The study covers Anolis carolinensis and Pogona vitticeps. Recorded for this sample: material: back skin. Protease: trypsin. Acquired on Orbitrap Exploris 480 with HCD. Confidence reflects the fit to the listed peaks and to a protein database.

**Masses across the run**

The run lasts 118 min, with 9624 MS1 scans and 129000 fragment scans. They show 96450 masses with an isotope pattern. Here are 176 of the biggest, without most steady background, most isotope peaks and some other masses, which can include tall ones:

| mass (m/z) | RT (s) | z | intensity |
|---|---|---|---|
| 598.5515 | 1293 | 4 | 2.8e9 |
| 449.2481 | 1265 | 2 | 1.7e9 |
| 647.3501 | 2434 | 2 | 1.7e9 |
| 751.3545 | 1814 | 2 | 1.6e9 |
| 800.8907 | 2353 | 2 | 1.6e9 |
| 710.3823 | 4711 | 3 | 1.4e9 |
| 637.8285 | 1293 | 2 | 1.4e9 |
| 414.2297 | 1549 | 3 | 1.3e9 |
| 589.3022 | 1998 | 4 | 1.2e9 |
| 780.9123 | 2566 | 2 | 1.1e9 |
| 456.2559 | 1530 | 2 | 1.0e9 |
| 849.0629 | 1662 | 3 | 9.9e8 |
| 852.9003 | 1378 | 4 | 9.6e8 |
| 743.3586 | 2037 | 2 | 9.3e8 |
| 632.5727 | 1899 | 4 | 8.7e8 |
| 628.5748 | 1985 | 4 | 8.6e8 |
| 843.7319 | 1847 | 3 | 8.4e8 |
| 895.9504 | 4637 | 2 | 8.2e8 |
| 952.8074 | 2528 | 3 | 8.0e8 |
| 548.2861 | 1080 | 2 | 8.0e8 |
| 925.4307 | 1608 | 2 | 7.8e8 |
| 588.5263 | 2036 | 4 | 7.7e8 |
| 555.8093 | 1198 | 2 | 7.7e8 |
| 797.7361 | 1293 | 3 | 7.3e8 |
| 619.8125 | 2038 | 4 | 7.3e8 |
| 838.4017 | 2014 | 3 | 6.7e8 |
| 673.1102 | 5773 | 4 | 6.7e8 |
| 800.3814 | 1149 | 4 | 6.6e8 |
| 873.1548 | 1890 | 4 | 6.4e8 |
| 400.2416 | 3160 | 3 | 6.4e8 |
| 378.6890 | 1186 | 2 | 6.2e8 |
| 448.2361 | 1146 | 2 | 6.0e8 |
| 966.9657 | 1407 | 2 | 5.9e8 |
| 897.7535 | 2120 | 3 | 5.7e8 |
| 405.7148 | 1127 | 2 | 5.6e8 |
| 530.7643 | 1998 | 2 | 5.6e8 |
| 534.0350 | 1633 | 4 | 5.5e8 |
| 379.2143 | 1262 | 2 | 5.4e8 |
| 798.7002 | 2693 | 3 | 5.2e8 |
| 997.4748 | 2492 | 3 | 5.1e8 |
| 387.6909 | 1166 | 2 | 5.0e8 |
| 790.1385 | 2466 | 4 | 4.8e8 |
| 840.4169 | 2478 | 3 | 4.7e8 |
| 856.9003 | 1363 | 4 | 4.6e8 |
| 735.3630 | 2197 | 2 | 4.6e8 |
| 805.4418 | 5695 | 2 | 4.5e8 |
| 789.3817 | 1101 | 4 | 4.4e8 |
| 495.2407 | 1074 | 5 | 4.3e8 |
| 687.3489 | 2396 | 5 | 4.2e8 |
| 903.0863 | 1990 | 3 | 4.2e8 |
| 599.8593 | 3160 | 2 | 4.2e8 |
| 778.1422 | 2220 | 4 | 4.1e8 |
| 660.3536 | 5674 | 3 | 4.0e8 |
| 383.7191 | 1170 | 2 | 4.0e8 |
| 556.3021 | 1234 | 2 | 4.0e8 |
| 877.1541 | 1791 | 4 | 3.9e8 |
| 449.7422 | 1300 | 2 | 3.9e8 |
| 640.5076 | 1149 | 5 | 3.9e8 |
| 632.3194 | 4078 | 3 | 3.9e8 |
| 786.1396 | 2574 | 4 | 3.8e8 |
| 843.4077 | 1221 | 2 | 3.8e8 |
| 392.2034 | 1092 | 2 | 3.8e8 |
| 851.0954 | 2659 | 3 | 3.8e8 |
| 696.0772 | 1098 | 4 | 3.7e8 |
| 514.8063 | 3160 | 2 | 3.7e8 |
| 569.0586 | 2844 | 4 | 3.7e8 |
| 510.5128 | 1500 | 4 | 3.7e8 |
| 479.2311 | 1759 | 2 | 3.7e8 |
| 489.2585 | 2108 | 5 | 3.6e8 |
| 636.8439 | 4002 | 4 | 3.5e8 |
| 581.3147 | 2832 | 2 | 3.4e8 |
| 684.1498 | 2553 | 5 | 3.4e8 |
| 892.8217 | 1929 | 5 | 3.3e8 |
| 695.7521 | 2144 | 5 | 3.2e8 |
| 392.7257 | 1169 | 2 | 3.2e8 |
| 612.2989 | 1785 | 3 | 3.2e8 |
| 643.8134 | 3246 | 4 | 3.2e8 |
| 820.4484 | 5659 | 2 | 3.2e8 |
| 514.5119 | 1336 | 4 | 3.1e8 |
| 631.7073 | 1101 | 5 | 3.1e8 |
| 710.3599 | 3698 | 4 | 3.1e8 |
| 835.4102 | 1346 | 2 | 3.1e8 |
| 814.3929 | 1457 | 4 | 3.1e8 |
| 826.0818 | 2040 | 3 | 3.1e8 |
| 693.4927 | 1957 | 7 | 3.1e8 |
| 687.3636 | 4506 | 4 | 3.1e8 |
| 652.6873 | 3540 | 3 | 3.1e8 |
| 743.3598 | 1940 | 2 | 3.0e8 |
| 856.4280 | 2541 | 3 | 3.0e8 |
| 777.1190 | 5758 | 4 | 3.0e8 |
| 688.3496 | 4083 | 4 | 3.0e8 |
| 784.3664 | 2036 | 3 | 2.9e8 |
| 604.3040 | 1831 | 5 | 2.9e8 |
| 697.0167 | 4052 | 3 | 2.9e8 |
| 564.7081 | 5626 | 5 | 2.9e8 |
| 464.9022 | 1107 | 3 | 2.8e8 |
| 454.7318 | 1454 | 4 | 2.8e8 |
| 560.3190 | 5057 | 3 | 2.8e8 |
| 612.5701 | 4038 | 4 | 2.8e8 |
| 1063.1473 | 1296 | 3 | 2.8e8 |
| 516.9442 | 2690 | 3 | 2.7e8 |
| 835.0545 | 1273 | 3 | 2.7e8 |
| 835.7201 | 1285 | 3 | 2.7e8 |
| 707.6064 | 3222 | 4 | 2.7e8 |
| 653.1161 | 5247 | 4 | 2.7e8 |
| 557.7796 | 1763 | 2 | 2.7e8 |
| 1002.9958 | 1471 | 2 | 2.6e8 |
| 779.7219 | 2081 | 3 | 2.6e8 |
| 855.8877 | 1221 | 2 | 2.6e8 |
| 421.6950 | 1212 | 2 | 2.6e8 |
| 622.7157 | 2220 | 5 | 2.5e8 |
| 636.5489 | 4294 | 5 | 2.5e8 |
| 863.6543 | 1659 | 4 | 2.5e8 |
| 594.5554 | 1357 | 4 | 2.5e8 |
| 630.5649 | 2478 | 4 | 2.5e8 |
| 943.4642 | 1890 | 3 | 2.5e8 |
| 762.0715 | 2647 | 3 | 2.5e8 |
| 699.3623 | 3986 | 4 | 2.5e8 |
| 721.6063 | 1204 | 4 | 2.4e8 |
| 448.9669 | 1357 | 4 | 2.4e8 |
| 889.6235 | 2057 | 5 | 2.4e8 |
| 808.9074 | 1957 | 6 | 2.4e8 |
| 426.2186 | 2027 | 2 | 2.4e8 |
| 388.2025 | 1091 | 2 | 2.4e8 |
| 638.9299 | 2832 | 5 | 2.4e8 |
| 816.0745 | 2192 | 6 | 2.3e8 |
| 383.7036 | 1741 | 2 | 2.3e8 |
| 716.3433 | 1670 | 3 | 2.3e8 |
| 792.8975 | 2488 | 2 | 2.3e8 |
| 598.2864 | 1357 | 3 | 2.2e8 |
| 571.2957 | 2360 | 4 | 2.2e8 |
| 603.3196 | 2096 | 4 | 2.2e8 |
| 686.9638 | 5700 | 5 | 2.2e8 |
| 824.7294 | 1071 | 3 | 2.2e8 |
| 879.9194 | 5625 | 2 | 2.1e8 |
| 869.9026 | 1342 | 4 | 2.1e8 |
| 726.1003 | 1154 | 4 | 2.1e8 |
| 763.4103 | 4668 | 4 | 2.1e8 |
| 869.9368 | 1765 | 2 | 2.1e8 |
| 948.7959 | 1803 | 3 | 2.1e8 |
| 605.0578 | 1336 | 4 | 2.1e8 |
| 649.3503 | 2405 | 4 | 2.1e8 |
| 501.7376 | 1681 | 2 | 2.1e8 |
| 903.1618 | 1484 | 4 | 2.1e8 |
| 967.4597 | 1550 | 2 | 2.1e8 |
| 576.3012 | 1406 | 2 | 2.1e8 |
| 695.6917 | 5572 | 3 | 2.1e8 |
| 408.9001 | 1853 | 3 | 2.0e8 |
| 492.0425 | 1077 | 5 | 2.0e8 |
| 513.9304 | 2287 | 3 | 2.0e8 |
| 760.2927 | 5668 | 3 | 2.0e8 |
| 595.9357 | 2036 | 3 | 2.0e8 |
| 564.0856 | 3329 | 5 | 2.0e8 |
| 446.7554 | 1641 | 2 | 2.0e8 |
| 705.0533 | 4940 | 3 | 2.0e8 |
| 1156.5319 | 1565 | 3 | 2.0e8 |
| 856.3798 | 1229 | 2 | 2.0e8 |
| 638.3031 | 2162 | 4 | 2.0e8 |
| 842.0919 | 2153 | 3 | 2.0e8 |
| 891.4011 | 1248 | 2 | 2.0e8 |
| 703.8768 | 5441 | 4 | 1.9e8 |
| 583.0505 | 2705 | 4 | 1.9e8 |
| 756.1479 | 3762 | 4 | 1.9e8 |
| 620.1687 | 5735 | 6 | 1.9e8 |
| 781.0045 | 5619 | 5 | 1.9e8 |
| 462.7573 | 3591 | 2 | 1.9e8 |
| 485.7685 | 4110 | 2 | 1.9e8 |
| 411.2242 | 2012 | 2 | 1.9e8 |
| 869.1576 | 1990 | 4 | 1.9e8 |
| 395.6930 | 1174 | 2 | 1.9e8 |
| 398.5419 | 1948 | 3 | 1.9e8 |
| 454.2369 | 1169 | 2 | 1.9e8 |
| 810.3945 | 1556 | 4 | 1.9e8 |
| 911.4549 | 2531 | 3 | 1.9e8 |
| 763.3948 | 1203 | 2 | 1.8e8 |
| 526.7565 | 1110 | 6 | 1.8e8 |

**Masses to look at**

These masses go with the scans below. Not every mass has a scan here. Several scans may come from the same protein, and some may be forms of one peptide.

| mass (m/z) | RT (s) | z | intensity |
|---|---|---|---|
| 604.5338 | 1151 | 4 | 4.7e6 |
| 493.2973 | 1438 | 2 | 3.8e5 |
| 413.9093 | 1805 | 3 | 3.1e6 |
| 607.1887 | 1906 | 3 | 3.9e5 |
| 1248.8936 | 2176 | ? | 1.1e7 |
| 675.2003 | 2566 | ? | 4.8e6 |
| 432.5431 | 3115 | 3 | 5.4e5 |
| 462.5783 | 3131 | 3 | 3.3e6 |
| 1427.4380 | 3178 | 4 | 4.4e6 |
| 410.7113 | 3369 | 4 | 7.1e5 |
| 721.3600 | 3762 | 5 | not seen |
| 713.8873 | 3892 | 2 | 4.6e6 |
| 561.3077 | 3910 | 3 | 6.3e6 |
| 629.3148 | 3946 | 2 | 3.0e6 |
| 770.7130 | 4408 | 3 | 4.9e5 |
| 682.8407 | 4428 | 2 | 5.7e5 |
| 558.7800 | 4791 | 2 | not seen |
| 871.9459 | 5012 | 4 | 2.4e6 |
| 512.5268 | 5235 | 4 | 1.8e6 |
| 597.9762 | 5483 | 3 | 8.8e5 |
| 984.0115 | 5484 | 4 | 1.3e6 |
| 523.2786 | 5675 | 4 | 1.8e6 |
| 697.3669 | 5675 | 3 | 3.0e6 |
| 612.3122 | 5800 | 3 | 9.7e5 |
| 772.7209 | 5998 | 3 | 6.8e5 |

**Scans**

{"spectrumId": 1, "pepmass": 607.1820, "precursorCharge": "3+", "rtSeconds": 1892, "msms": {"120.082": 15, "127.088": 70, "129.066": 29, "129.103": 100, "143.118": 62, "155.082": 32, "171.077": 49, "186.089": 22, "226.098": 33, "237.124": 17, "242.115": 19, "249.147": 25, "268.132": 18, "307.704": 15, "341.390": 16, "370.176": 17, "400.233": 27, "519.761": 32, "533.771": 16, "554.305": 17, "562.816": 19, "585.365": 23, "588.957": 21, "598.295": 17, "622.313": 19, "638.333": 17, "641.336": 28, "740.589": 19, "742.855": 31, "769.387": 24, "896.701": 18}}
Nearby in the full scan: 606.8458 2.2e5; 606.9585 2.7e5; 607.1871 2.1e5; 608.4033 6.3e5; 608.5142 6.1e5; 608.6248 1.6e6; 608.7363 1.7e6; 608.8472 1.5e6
What it could be: unassigned

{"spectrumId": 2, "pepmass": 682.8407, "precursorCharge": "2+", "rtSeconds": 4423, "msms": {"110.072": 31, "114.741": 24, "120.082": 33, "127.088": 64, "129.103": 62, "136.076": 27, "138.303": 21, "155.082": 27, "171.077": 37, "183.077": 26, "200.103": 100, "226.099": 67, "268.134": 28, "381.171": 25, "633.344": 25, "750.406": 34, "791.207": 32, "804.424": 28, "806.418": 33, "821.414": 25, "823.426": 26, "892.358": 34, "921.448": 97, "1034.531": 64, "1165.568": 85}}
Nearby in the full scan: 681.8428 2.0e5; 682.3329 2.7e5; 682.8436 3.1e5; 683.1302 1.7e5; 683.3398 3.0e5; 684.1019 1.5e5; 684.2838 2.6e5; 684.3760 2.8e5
What it could be: {"AQMIDDAFNLAR": 0.90}
Source protein: Aminopeptidase N (ANPEP, A0ABM5EX44)
Fragment matches: y7 at 806.418, y8 at 921.448, y9 at 1034.531, y10 at 1165.568, b2 at 200.103, b2-NH3 at 183.077, immonium F at 120.082

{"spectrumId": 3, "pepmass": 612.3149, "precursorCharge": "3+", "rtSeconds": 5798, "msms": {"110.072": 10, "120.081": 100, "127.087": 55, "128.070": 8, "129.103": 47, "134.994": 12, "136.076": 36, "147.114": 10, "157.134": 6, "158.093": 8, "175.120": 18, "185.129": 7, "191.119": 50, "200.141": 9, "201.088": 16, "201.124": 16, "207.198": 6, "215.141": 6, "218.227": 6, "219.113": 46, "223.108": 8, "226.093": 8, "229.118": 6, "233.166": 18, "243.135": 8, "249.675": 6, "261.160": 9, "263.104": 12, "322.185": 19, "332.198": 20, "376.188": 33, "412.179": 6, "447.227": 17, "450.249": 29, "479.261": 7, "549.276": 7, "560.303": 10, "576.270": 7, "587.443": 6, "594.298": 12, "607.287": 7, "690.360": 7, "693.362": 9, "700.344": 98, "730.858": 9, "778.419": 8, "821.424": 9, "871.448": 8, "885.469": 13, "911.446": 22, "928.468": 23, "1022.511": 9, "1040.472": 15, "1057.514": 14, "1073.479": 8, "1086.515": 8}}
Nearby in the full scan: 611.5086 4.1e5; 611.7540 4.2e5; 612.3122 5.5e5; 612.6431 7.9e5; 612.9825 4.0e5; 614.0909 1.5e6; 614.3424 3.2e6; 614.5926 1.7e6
What it could be: {"FALFDLAEGK[+43.0058]SYQFR": 0.90}
Source protein: Myomesin-1 isoform X1 (MYOM1, A0ABM5GB75)
Fragment matches: y1 at 175.120, y2 at 322.185, y3 at 450.249, y5 at 700.344, y6 at 871.448, y7 at 928.468, y8 at 1057.514, b2 at 219.113, b3 at 332.198, b4 at 479.261, b5 at 594.298, b7 at 778.419, y1-NH3 at 158.093, y7-NH3 at 911.446, y8-NH3 at 1040.472, a2 at 191.119, int(AL-CO) at 157.134, int(AL) at 185.129, int(AE) at 201.088, int(DL-CO) at 201.124, int(DL) at 229.118, int(LF-CO) at 233.166, int(LF) at 261.160, int(FD) at 263.104, int(LFD) at 376.188, int(ALFD) at 447.227, immonium F at 120.081, immonium Y at 136.076

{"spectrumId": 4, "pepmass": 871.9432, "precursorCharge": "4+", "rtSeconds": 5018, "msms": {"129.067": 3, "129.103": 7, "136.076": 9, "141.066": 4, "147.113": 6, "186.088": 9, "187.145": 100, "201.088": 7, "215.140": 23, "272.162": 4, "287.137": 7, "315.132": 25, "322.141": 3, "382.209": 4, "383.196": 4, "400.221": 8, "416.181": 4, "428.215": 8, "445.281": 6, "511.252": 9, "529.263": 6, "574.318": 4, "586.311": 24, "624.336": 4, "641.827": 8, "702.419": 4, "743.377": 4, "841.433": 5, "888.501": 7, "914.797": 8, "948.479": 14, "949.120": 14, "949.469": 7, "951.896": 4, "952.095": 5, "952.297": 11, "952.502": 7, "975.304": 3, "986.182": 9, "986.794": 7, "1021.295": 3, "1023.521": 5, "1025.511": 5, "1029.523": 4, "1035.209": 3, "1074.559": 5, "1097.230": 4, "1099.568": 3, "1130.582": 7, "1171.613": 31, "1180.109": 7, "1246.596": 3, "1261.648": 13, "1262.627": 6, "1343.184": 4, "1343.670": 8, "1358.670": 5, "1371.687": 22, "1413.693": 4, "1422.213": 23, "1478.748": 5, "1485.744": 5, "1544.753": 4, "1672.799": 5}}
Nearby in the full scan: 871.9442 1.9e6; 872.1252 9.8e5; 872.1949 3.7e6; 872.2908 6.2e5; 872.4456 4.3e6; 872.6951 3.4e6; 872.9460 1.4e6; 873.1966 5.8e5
What it could be: {"TIGGAEITGYYVNYREVIGEQPGEWKEANIK": 0.99}
Source protein: Myomesin-1 isoform X1 (MYOM1, A0ABM5GB75)
Fragment matches: y1 at 147.113, y4 at 445.281, y5 at 574.318, y6 at 702.419, y7 at 888.501, y9 at 1074.559, y10 at 1171.613, y10^2+ at 586.311, y13 at 1485.744, y13^2+ at 743.377, y19^2+ at 1130.582, y20^2+ at 1180.109, y21^2+ at 1261.648, y21^3+ at 841.433, y22^2+ at 1343.184, y23^2+ at 1371.687, y23^3+ at 914.797, y24^2+ at 1422.213, y24^3+ at 948.479, y25^2+ at 1478.748, y25^3+ at 986.182, b2 at 215.140, b3 at 272.162, b5 at 400.221, b6 at 529.263, y1-H2O at 129.103, y11-NH3^2+ at 641.827, y24-NH3^2+ at 1413.693, b5-H2O at 382.209, b6-H2O at 511.252, b7-H2O at 624.336, a2 at 187.145, int(GA) at 129.067, int(AN) at 186.088, int(AE) at 201.088, int(GEQ) at 315.132, int(TGY) at 322.141, int(IGEQ) at 428.215, immonium Y at 136.076

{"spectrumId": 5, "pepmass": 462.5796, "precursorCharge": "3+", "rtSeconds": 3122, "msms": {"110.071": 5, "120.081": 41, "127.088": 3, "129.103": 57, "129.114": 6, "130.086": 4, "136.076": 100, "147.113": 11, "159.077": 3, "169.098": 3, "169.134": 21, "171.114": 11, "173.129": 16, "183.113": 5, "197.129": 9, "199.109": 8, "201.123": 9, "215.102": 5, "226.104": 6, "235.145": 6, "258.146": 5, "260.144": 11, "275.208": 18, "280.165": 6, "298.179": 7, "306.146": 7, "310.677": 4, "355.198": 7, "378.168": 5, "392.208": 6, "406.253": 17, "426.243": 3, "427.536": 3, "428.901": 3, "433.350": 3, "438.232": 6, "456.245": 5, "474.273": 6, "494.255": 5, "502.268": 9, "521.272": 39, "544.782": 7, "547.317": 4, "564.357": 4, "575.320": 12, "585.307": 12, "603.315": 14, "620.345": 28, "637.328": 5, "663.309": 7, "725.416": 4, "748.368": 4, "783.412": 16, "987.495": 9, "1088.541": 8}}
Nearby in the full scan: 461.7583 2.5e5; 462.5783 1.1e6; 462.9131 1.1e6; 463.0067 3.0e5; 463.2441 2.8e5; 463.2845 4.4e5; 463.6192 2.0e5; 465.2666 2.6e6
What it could be: {"TPVTGFYVDMKK": 0.99}
Source protein: Myomesin-1 isoform X1 (MYOM1, A0ABM5GB75)
Fragment matches: y1 at 147.113, y2 at 275.208, y3 at 406.253, y4 at 521.272, y5 at 620.345, y5^2+ at 310.677, y6 at 783.412, y6^2+ at 392.208, y8 at 987.495, y8^2+ at 494.255, y9 at 1088.541, y9^2+ at 544.782, b2 at 199.109, b3 at 298.179, b5 at 456.245, b6 at 603.315, y1-H2O at 129.103, y1-NH3 at 130.086, b3-H2O at 280.165, b5-H2O at 438.232, b6-H2O at 585.307, b7-H2O at 748.368, a2 at 171.114, a6 at 575.320, int(TG) at 159.077, int(PV-CO) at 169.134, int(VT-CO) at 173.129, int(VT-H2O) at 183.113, int(PV) at 197.129, int(VT) at 201.123, int(VD) at 215.102, int(VTG) at 258.146, int(MK) at 260.144, int(TGF) at 306.146, int(PVTG) at 355.198, int(YVD) at 378.168, int(PVTGF) at 502.268, immonium F at 120.081, immonium Y at 136.076

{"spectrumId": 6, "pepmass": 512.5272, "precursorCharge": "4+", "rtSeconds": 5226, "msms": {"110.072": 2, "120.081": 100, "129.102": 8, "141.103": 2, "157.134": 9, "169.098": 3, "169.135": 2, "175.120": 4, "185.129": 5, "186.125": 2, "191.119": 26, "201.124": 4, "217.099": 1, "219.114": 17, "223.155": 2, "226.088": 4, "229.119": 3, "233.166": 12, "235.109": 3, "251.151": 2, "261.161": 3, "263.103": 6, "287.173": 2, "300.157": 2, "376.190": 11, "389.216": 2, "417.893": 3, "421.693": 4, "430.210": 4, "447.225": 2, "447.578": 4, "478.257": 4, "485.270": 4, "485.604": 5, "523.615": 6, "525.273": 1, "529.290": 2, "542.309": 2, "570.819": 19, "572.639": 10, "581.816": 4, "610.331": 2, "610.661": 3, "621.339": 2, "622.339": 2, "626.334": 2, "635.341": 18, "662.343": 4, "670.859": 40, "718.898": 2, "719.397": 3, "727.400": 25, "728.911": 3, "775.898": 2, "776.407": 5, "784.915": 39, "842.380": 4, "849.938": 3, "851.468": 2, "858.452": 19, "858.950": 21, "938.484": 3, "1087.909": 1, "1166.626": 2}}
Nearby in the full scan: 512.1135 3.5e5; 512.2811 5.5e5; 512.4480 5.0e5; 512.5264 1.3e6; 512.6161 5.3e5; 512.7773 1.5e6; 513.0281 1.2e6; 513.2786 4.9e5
What it could be: {"FALFDLAEGKSYQFRVR": 0.99}
Source protein: Myomesin-1 isoform X1 (MYOM1, A0ABM5GB75)
Fragment matches: y1 at 175.120, y7^2+ at 478.257, y8^2+ at 542.309, y9^2+ at 570.819, y10^2+ at 635.341, y11^2+ at 670.859, y11^3+ at 447.578, y12^2+ at 727.400, y12^3+ at 485.270, y13^2+ at 784.915, y13^3+ at 523.615, y14^2+ at 858.452, y14^3+ at 572.639, y15^3+ at 610.331, b2 at 219.114, y7-NH3 at 938.484, y10-H2O^2+ at 626.334, y11-NH3^2+ at 662.343, y13-NH3^2+ at 776.407, y14-NH3^2+ at 849.938, a2 at 191.119, int(AL-CO) at 157.134, int(AL) at 185.129, int(GK) at 186.125, int(DL-CO) at 201.124, int(DL) at 229.119, int(LF-CO) at 233.166, int(FD-CO) at 235.109, int(LF) at 261.161, int(FD) at 263.103, int(DLA) at 300.157, int(LFD) at 376.190, int(ALFD) at 447.225, immonium F at 120.081, y12^3+ iso1 at 485.604, y15^3+ iso1 at 610.661, y14^2+ iso1 at 858.950

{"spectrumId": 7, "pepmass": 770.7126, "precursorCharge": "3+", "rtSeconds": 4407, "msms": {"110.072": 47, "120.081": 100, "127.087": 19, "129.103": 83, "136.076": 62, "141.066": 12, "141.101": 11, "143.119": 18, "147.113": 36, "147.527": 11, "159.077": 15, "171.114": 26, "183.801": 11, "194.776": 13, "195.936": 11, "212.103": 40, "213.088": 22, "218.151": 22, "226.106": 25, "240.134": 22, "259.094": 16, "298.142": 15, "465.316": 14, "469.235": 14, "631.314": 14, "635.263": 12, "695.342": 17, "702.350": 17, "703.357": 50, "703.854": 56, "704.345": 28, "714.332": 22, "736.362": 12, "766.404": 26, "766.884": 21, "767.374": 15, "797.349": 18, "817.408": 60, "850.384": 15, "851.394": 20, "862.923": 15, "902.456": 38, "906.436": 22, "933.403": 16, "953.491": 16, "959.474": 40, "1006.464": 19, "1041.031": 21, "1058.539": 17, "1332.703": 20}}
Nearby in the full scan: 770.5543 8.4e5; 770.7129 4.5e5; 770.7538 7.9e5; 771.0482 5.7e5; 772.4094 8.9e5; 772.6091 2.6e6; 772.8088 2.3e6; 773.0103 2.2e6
What it could be: {"ASAYNGLTEAEEEELRSELAK": 0.90}
Source protein: Tumor protein D54 isoform X9 (TPD52L2, A0A6J0V579)
Fragment matches: y1 at 147.113, y2 at 218.151, y12^2+ at 702.350, y13^2+ at 766.884, y14^2+ at 817.408, y16^2+ at 902.456, y17^2+ at 959.474, b2 at 159.077, y1-H2O at 129.103, b2-H2O at 141.066, b3-H2O at 212.103, immonium Y at 136.076

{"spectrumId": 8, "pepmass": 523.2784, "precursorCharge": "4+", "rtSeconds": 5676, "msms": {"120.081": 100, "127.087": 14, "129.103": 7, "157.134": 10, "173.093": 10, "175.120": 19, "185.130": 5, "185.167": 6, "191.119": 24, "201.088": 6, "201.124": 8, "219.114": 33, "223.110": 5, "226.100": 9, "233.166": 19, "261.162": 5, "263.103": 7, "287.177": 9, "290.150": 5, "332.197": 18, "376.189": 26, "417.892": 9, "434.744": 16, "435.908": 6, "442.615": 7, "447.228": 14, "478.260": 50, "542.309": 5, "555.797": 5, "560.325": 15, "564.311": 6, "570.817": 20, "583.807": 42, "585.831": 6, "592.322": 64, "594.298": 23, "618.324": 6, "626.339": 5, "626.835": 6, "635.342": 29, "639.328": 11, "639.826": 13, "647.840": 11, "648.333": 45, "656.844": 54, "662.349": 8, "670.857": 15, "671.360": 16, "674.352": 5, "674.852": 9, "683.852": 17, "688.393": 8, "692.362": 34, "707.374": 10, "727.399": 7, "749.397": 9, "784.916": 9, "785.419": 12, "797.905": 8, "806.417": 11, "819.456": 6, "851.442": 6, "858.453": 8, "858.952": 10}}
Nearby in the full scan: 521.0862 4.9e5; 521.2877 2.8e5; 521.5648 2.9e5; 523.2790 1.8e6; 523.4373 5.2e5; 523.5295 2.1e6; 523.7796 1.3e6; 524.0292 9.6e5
Relative to scan 6, the neutral mass is about 43.00 Da heavier. Shared peaks include scan 6's b2, y1 and y7^2+. Moved by the same mass, divided by the ion's charge: that scan's y9^2+ to 592.322, y10^2+ to 656.844, y11^2+ to 692.362, y13^2+ to 806.417.
What it could be: {"FALFDLAEGK[+43.0058]SYQFRVR": 0.60, "other": 0.40}
Source protein: Myomesin-1 isoform X1 (MYOM1, A0ABM5GB75), if the peptide is right
Fragment matches: y1 at 175.120, y6^2+ at 434.744, y7^2+ at 478.260, y9^2+ at 592.322, y10^2+ at 656.844, y11^2+ at 692.362, y13^2+ at 806.417, b2 at 219.114, b3 at 332.197, b5 at 594.298, b6 at 707.374, b16^3+ at 639.328, y4-NH3 at 560.325, y5-NH3 at 688.393, y6-NH3 at 851.442, y9-NH3^2+ at 583.807, y10-H2O^2+ at 647.840, y11-NH3^2+ at 683.852, y13-NH3^2+ at 797.905, a2 at 191.119, int(AL-CO) at 157.134, int(AE-CO) at 173.093, int(AL) at 185.130, int(AE) at 201.088, int(LF-CO) at 233.166, int(LF) at 261.162, int(FD) at 263.103, int(LFD) at 376.189, int(ALFD) at 447.228, immonium F at 120.081

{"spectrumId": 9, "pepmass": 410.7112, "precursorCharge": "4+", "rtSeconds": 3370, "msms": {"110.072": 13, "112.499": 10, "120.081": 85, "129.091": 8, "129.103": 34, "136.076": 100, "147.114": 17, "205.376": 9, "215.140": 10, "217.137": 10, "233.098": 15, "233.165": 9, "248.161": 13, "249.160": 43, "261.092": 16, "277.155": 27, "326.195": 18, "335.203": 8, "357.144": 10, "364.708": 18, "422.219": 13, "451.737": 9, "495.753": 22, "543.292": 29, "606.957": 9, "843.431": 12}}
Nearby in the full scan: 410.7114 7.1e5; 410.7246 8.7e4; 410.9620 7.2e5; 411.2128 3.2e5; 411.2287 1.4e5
What it could be: {"YLMELFDGKTGHTK": 0.50, "YIMELFDGKTGHTK": 0.50}
Leucine and isoleucine cannot be told apart here.
Source protein: Myomesin-1 isoform X1 (MYOM1, A0ABM5GB75)
Fragment matches under the best match: y1 at 147.114, y2 at 248.161, y5 at 543.292, y7^2+ at 364.708, y8 at 843.431, y8^2+ at 422.219, y9^2+ at 495.753, b2 at 277.155, y1-H2O at 129.103, a2 at 249.160, int(ME-CO) at 233.098, int(ME) at 261.092, immonium H at 110.072, immonium F at 120.081, immonium Y at 136.076

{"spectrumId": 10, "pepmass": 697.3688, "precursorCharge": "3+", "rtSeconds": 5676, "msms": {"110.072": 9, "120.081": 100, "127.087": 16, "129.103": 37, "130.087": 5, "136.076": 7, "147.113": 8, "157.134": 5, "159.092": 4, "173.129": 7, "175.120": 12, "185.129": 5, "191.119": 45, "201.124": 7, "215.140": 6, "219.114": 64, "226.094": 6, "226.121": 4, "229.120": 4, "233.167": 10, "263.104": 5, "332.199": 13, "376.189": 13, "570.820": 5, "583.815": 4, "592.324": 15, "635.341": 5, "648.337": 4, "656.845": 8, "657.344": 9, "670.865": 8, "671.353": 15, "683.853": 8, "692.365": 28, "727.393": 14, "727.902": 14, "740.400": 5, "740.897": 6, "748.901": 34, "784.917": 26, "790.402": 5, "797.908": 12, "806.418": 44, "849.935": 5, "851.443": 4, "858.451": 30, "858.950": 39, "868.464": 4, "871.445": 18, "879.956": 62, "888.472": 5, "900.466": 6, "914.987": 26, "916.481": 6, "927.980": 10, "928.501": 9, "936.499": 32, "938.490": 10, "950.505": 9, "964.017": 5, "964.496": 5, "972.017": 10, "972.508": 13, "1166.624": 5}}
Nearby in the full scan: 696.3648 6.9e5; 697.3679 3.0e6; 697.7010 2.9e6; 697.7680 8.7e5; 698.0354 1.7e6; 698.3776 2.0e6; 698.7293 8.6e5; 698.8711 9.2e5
Compared with scan 6, this peptide measures about 43.00 Da heavier. The peaks in common include that scan's b2 and y1. Shifted by that mass, divided by the ion's charge: scan 6's y9^2+ to 592.324, y10^2+ to 656.845, y11^2+ to 692.365, y12^2+ to 748.901, y13^2+ to 806.418.
What it could be: {"FALFDLAEGK[+43.0058]SYQFRVR": 0.85, "other": 0.15}
Source protein: Myomesin-1 isoform X1 (MYOM1, A0ABM5GB75)
Fragment matches: y1 at 175.120, y9^2+ at 592.324, y10^2+ at 656.845, y11^2+ at 692.365, y12^2+ at 748.901, y13^2+ at 806.418, y14^2+ at 879.956, y15^2+ at 936.499, y16^2+ at 972.017, b2 at 219.114, b3 at 332.199, y7-NH3 at 938.490, y9-NH3 at 1166.624, y9-NH3^2+ at 583.815, y10-NH3^2+ at 648.337, y11-NH3^2+ at 683.853, y12-NH3^2+ at 740.400, y13-NH3^2+ at 797.908, y14-NH3^2+ at 871.445, y15-NH3^2+ at 927.980, a2 at 191.119, int(AL-CO) at 157.134, int(AL) at 185.129, int(DL-CO) at 201.124, int(DL) at 229.120, int(FD) at 263.104, int(LFD) at 376.189, immonium F at 120.081, immonium Y at 136.076, y10^2+ iso1 at 657.344, y12-NH3^2+ iso1 at 740.897

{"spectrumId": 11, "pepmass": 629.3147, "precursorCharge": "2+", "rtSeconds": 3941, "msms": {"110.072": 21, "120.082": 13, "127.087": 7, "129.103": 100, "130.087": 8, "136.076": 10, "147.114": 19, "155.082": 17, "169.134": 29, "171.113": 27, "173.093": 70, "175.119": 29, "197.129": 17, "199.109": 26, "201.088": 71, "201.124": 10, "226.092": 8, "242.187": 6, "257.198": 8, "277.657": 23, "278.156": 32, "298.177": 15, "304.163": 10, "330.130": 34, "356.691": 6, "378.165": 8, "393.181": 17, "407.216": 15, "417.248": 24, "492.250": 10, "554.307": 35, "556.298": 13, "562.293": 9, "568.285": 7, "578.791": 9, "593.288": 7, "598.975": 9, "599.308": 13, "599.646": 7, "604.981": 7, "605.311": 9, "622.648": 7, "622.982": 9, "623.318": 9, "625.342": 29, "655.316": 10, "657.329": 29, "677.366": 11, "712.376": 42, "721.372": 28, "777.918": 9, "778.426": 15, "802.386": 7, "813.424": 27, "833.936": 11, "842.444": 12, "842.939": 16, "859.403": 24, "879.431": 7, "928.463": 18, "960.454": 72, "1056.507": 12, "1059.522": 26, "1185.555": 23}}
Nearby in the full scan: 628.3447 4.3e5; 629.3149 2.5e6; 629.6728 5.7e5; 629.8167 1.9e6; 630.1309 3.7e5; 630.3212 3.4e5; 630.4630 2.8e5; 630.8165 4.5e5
Compared with scan 5, the neutral mass is about 128.10 Da lighter. Recurring here: scan 5's b2, b3 and y1. Moved by the same mass: that scan's y3 to 278.156 (y2 here), y5 to 492.250 (y4 here), y6 to 655.316 (y5 here), y8 to 859.403 (y7 here), y9 to 960.454 (y8 here).
What it could be: {"TPVTGFYVDMK": 0.99}
Source protein: Myomesin-1 isoform X1 (MYOM1, A0ABM5GB75)
Fragment matches: y1 at 147.114, y2 at 278.156, y3 at 393.181, y4 at 492.250, y5 at 655.316, y6 at 802.386, y7 at 859.403, y8 at 960.454, y9 at 1059.522, y10^2+ at 578.791, b2 at 199.109, b3 at 298.177, y1-H2O at 129.103, y1-NH3 at 130.087, a2 at 171.113, int(YVD) at 378.165, immonium F at 120.082, immonium Y at 136.076

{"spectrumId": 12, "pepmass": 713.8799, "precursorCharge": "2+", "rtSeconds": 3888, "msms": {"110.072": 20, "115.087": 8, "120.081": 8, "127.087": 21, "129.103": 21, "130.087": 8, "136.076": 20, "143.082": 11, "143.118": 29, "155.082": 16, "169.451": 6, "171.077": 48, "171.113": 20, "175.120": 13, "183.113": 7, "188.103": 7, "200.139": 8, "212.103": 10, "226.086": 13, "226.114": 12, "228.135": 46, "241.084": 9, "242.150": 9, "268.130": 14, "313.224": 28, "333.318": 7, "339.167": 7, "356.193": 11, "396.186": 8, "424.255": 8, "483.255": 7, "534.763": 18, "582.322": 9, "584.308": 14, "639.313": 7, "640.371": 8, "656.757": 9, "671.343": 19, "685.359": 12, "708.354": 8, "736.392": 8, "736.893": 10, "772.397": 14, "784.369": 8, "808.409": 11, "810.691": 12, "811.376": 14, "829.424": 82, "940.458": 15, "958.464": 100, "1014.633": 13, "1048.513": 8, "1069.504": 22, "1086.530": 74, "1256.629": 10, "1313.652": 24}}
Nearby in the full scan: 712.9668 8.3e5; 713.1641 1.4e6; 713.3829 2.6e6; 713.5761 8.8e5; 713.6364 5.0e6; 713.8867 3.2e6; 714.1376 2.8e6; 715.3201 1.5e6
What it could be: {"IGGLQEGTSYVFR": 0.90}
Source protein: Myomesin-1 isoform X1 (MYOM1, A0ABM5GB75)
Fragment matches: y1 at 175.120, y6 at 772.397, y7 at 829.424, y8 at 958.464, y9 at 1086.530, y11 at 1256.629, y12 at 1313.652, b2 at 171.113, b3 at 228.135, y8-H2O at 940.458, y9-NH3 at 1069.504, y9-H2O^2+ at 534.763, a2 at 143.118, a3 at 200.139, int(LQ) at 242.150, int(GGLQ) at 356.193, immonium F at 120.081, immonium Y at 136.076

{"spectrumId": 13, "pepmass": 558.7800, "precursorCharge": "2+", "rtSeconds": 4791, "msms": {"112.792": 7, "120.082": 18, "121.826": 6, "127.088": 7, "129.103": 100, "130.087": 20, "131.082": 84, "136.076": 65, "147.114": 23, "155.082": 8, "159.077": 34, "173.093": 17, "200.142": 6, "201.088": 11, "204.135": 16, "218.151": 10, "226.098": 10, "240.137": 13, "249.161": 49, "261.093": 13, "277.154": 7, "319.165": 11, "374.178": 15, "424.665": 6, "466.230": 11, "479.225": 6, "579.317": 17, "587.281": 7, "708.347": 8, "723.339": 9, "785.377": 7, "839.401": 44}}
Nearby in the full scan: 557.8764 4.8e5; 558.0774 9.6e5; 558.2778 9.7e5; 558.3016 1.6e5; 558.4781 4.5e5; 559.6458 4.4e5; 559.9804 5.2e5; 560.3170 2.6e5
What it could be: {"YIMELFDGK selected as M+1": 0.70, "YLMELFDGK selected as M+1": 0.25}
Leucine and isoleucine cannot be told apart here.
Source protein: Myomesin-1 isoform X1 (MYOM1, A0ABM5GB75)
Fragment matches under the best match: y1 at 147.114, y2 at 204.135, y3 at 319.165, y4 at 466.230, y5 at 579.317, y6 at 708.347, y7 at 839.401, b2 at 277.154, y1-H2O at 129.103, y1-NH3 at 130.087, a2 at 249.161, int(ME) at 261.093, int(IME) at 374.178, immonium F at 120.082, immonium Y at 136.076

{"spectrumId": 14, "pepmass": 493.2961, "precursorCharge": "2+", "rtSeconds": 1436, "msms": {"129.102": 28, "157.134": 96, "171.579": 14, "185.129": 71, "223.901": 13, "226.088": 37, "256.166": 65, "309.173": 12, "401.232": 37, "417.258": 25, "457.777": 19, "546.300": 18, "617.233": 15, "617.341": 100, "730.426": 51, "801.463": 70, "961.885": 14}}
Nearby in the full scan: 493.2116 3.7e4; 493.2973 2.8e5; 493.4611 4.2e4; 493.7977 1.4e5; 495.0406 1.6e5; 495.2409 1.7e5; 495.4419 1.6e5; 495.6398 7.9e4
What it could be: {"ALAIAEKNR": 0.99}
Source protein: Myomesin-1 isoform X1 (MYOM1, A0ABM5GB75)
Fragment matches: y3 at 417.258, y4 at 546.300, y5 at 617.341, y5^2+ at 309.173, y6 at 730.426, y7 at 801.463, y7^2+ at 401.232, y8^2+ at 457.777, b2 at 185.129, b3 at 256.166, a2 at 157.134

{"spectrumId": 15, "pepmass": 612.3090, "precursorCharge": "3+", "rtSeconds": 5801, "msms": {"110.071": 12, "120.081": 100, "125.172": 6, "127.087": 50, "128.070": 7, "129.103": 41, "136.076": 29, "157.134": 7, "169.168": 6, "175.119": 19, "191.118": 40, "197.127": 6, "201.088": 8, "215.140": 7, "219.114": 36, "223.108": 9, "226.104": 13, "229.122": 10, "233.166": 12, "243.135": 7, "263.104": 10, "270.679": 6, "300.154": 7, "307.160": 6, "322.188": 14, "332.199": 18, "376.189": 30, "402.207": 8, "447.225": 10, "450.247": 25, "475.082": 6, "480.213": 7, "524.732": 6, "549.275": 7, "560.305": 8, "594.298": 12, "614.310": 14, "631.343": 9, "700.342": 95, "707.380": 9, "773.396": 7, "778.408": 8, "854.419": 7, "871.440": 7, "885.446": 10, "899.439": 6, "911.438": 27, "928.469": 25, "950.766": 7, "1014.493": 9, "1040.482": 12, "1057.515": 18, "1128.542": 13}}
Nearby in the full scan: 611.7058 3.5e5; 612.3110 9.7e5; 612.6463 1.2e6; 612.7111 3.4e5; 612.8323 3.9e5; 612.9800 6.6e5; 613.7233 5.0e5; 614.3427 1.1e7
Same precursor as scan 3 and at about the same time. Shared peaks include scan 3's b7, y1, y2, y3, y5, y6, y7 and y8.
What it could be: {"FALFDLAEGK[+43.0058]SYQFR": 0.90}
Source protein: Myomesin-1 isoform X1 (MYOM1, A0ABM5GB75)
Fragment matches: y1 at 175.119, y2 at 322.188, y3 at 450.247, y4^2+ at 307.160, y5 at 700.342, y6 at 871.440, y7 at 928.469, y8 at 1057.515, y9 at 1128.542, b2 at 219.114, b3 at 332.199, b5 at 594.298, b6 at 707.380, b7 at 778.408, y6-NH3 at 854.419, y7-NH3 at 911.438, y8-NH3 at 1040.482, a2 at 191.118, int(AE) at 201.088, int(DL) at 229.122, int(FD) at 263.104, int(LFD) at 376.189, int(ALFD) at 447.225, immonium F at 120.081, immonium Y at 136.076

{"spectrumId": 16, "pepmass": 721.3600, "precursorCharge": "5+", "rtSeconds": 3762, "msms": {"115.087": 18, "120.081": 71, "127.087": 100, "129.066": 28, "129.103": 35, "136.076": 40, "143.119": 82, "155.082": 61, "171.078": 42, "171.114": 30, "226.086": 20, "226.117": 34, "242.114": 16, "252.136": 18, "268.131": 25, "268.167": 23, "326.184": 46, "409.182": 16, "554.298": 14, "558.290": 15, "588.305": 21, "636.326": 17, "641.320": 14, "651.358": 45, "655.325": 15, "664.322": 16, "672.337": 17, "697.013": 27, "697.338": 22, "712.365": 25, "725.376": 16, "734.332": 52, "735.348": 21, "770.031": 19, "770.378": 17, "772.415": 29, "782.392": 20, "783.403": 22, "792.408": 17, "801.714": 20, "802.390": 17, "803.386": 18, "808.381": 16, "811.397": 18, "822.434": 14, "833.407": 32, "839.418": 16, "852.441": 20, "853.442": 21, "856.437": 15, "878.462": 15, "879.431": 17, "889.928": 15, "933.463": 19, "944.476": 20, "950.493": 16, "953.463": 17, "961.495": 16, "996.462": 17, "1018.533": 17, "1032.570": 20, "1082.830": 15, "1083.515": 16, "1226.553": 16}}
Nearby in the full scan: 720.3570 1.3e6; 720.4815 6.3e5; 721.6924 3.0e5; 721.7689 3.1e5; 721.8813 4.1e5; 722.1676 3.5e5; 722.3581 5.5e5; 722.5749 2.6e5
What it could be: unassigned

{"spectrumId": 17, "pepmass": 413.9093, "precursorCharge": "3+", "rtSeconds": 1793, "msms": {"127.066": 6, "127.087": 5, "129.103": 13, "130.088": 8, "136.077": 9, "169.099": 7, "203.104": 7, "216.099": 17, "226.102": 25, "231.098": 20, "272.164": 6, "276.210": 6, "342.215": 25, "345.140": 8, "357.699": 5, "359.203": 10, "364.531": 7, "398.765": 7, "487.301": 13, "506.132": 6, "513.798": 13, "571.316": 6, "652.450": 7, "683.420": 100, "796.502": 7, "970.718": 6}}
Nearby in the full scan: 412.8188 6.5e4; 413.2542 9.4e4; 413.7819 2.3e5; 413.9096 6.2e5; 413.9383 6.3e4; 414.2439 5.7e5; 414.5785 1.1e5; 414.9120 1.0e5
What it could be: {"VNTEIPVKSPR": 0.99}
Source protein: Myomesin-1 isoform X1 (MYOM1, A0ABM5GB75)
Fragment matches: y3 at 359.203, y4 at 487.301, y6 at 683.420, y6^2+ at 342.215, y7 at 796.502, y9^2+ at 513.798, int(TE-CO) at 203.104, int(NT) at 216.099, int(TE) at 231.098, int(NTE) at 345.140

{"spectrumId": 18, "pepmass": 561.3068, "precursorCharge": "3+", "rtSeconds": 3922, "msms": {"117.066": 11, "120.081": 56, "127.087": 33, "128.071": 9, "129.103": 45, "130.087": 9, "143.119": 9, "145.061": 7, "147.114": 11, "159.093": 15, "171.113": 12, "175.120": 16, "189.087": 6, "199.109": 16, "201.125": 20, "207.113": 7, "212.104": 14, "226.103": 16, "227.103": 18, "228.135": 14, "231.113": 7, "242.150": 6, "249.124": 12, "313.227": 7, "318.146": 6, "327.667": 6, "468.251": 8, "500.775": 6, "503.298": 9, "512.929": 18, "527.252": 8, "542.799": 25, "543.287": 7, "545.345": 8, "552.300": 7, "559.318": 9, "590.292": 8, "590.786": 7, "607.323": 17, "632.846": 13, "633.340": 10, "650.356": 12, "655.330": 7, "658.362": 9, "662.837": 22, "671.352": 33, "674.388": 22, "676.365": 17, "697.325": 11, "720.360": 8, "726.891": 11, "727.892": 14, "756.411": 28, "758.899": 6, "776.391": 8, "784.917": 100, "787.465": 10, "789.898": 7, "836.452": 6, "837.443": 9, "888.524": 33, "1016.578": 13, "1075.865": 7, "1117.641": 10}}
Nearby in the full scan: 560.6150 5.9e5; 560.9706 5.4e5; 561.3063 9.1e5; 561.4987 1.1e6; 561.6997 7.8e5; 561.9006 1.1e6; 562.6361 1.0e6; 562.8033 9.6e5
Against scan 12, the neutral mass is about 255.15 Da heavier. Recurring here: scan 12's b2, b3 and y1.
What it could be: {"IGGLQEGTSYVFRVR": 0.99}
Source protein: Myomesin-1 isoform X1 (MYOM1, A0ABM5GB75)
Fragment matches: y1 at 175.120, y9^2+ at 542.799, y10^2+ at 607.323, y11^2+ at 671.352, y12^2+ at 727.892, y13^2+ at 756.411, y14^2+ at 784.917, b2 at 171.113, b3 at 228.135, y11-NH3^2+ at 662.837, a2 at 143.119, immonium F at 120.081

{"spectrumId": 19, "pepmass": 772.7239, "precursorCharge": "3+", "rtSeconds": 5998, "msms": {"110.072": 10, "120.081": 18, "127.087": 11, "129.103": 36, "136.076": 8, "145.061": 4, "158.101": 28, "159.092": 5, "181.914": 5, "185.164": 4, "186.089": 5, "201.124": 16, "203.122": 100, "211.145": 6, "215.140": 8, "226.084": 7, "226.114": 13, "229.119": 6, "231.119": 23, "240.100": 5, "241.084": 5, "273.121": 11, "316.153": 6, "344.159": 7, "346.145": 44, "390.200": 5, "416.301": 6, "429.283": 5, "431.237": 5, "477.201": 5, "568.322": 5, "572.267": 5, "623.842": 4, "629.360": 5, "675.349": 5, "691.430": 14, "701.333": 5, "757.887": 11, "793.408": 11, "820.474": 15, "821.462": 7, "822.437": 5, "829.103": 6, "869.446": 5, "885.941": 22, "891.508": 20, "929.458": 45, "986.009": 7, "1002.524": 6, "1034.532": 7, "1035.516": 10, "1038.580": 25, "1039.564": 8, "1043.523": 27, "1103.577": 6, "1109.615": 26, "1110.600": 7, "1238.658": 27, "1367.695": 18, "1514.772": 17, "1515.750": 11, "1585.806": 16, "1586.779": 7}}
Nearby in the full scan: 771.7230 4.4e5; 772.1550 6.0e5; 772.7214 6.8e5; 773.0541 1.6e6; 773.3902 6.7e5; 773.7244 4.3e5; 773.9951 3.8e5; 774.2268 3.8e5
What it could be: {"MVDLSGQAFEEAFAEFQRLK": 0.99}
Source protein: Myomesin-1 isoform X1 (MYOM1, A0ABM5GB75)
Fragment matches: y3 at 416.301, y5 at 691.430, y6 at 820.474, y7 at 891.508, y8 at 1038.580, y9 at 1109.615, y10 at 1238.658, y11 at 1367.695, y12 at 1514.772, y12^2+ at 757.887, y13 at 1585.806, y13^2+ at 793.408, y15^2+ at 885.941, y16^2+ at 929.458, y17^2+ at 986.009, y18^2+ at 1043.523, b2 at 231.119, b3 at 346.145, y1-H2O at 129.103, y11-H2O^2+ at 675.349, a2 at 203.122, int(SG) at 145.061, int(GQ) at 186.089, int(LS) at 201.124, int(DL) at 229.119, int(SGQ) at 273.121, int(DLS) at 316.153, int(SGQA) at 344.159, int(AFEE) at 477.201, immonium F at 120.081

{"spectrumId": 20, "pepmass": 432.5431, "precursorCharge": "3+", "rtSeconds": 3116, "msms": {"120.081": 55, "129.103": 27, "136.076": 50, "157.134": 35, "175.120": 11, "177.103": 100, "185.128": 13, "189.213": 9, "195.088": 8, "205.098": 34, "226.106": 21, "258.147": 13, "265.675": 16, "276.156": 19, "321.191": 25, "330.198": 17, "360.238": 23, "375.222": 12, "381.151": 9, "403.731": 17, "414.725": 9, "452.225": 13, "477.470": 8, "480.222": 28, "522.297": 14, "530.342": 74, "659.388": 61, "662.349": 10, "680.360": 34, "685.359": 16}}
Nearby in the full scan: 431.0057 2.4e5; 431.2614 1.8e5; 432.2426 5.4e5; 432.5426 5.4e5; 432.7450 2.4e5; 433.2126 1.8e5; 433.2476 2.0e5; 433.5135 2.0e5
What it could be: {"GHEGVMYFVEK": 0.99}
Source protein: Myomesin-1 isoform X1 (MYOM1, A0ABM5GB75)
Fragment matches: y2 at 276.156, y3 at 375.222, y4 at 522.297, y5 at 685.359, b2 at 195.088, b4 at 381.151, b5 at 480.222, y1-H2O at 129.103, y2-H2O at 258.147, a5 at 452.225, immonium F at 120.081, immonium Y at 136.076

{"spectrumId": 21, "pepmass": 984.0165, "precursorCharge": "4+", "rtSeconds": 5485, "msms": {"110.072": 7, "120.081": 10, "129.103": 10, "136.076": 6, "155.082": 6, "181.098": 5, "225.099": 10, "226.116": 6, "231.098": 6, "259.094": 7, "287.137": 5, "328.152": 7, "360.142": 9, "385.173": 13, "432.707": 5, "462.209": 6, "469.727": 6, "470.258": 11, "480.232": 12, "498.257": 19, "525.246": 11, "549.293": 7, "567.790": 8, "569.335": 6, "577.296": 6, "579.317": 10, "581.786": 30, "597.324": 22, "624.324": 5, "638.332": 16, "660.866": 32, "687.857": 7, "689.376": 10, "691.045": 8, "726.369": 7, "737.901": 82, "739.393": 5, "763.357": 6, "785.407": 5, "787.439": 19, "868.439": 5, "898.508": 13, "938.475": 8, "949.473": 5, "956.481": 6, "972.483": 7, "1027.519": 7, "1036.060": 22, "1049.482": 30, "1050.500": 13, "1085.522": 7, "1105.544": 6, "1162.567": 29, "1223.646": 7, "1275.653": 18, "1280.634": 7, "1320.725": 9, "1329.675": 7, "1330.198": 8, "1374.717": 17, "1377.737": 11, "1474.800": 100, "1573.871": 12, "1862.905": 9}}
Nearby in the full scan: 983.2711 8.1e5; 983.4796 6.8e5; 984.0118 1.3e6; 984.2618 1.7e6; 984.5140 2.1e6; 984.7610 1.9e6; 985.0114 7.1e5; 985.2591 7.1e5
What it could be: {"SHPSAPWTGQIIVTEEEPTEGIVPGPPLDLHVTEATK": 0.90}
Source protein: Myomesin-1 isoform X1 (MYOM1, A0ABM5GB75)
Fragment matches: y5 at 549.293, y7 at 785.407, y8 at 898.508, y12 at 1320.725, y12^2+ at 660.866, y13 at 1377.737, y13^2+ at 689.376, y14 at 1474.800, y14^2+ at 737.901, y15 at 1573.871, y15^2+ at 787.439, y20^2+ at 1036.060, y20^3+ at 691.045, y25^2+ at 1329.675, b2 at 225.099, b7 at 763.357, b8^2+ at 432.707, b10 at 1049.482, b10^2+ at 525.246, b11 at 1162.567, b11^2+ at 581.786, b12 at 1275.653, b12^2+ at 638.332, b13 at 1374.717, b13^2+ at 687.857, b17 at 1862.905, y1-H2O at 129.103, y9-H2O^2+ at 498.257, b5-H2O at 462.209, int(PG) at 155.082, int(TE) at 231.098, int(EE) at 259.094, int(TGQ) at 287.137, int(EPT) at 328.152, int(TEE) at 360.142, int(PTEG) at 385.173, int(PTEGIV) at 597.324, immonium H at 110.072

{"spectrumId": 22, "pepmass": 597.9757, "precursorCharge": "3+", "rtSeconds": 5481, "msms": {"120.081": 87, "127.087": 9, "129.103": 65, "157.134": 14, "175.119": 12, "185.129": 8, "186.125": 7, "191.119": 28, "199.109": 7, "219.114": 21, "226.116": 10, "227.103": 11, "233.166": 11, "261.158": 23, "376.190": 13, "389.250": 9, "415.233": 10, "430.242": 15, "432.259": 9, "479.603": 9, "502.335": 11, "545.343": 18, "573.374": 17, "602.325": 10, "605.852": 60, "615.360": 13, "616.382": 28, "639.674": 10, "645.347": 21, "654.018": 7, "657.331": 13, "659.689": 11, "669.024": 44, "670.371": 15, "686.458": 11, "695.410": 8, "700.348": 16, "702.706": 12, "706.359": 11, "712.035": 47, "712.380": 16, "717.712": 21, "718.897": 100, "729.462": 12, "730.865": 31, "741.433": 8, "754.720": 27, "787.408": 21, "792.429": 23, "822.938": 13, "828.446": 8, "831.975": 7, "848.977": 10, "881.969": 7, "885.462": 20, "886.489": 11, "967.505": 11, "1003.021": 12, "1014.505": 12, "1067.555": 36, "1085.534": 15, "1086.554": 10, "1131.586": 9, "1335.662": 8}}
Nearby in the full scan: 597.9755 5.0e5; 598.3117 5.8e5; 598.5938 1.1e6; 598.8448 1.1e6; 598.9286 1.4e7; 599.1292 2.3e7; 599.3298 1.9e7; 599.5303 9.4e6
Against scan 15, the neutral mass is about 43.00 Da lighter. Shared peaks include scan 15's b2, y1 and y5. Moved by the same mass: that scan's y6 to 828.446, y7 to 885.462, y8 to 1014.505, y9 to 1085.534.
What it could be: {"FALFDLAEGKSYQFR": 0.99}
Source protein: Myomesin-1 isoform X1 (MYOM1, A0ABM5GB75)
Fragment matches: y1 at 175.119, y5 at 700.348, y6 at 828.446, y7 at 885.462, y8 at 1014.505, y9 at 1085.534, y11^2+ at 657.331, y12^2+ at 730.865, y13^2+ at 787.408, y14^2+ at 822.938, b2 at 219.114, a2 at 191.119, int(LFD) at 376.190, immonium F at 120.081

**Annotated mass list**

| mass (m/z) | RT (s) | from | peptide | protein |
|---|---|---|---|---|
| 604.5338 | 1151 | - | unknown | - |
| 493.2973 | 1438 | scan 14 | ALAIAEKNR | MYOM1 |
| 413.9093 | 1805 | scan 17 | VNTEIPVKSPR | MYOM1 |
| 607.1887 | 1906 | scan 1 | unknown | - |
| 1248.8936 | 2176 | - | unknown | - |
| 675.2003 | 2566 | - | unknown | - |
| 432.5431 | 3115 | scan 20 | GHEGVMYFVEK | MYOM1 |
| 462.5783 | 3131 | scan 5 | TPVTGFYVDMKK | MYOM1 |
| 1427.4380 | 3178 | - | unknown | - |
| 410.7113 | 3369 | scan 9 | YLMELFDGKTGHTK (I or L uncertain) | MYOM1 |
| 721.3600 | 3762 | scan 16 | unknown | - |
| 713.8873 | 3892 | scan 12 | IGGLQEGTSYVFR | MYOM1 |
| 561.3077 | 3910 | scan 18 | IGGLQEGTSYVFRVR | MYOM1 |
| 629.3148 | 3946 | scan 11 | TPVTGFYVDMK | MYOM1 |
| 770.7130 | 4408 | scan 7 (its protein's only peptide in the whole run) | ASAYNGLTEAEEEELRSELAK | TPD52L2 (rests on one peptide) |
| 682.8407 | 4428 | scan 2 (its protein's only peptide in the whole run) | AQMIDDAFNLAR | ANPEP (rests on one peptide) |
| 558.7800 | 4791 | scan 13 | YIMELFDGK selected as M+1 (I or L uncertain) | MYOM1 |
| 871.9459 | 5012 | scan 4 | TIGGAEITGYYVNYREVIGEQPGEWKEANIK | MYOM1 |
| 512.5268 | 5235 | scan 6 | FALFDLAEGKSYQFRVR | MYOM1 |
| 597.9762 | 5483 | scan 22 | FALFDLAEGKSYQFR | MYOM1 |
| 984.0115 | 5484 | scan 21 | SHPSAPWTGQIIVTEEEPTEGIVPGPPLDLHVTEATK | MYOM1 |
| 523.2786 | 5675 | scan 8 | FALFDLAEGK[+43.0058]SYQFRVR (uncertain) | MYOM1, if the peptide is right |
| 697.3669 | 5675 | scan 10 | FALFDLAEGK[+43.0058]SYQFRVR | MYOM1 |
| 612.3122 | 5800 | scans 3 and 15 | FALFDLAEGK[+43.0058]SYQFR | MYOM1 |
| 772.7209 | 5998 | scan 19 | MVDLSGQAFEEAFAEFQRLK | MYOM1 |

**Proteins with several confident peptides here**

- Scans 3, 4, 5, 6, 9, 10, 11, 12, 13, 14, 15, 17, 18, 19, 20, 21 and 22: 14 peptides of Myomesin-1 isoform X1 (MYOM1, A0ABM5GB75). These scans cover residues 591-627, 641-651, 662-689, 945-975, 1054-1065, 1088-1102 and 1515-1557 of its 1745 residues. Scan 8 may belong here too.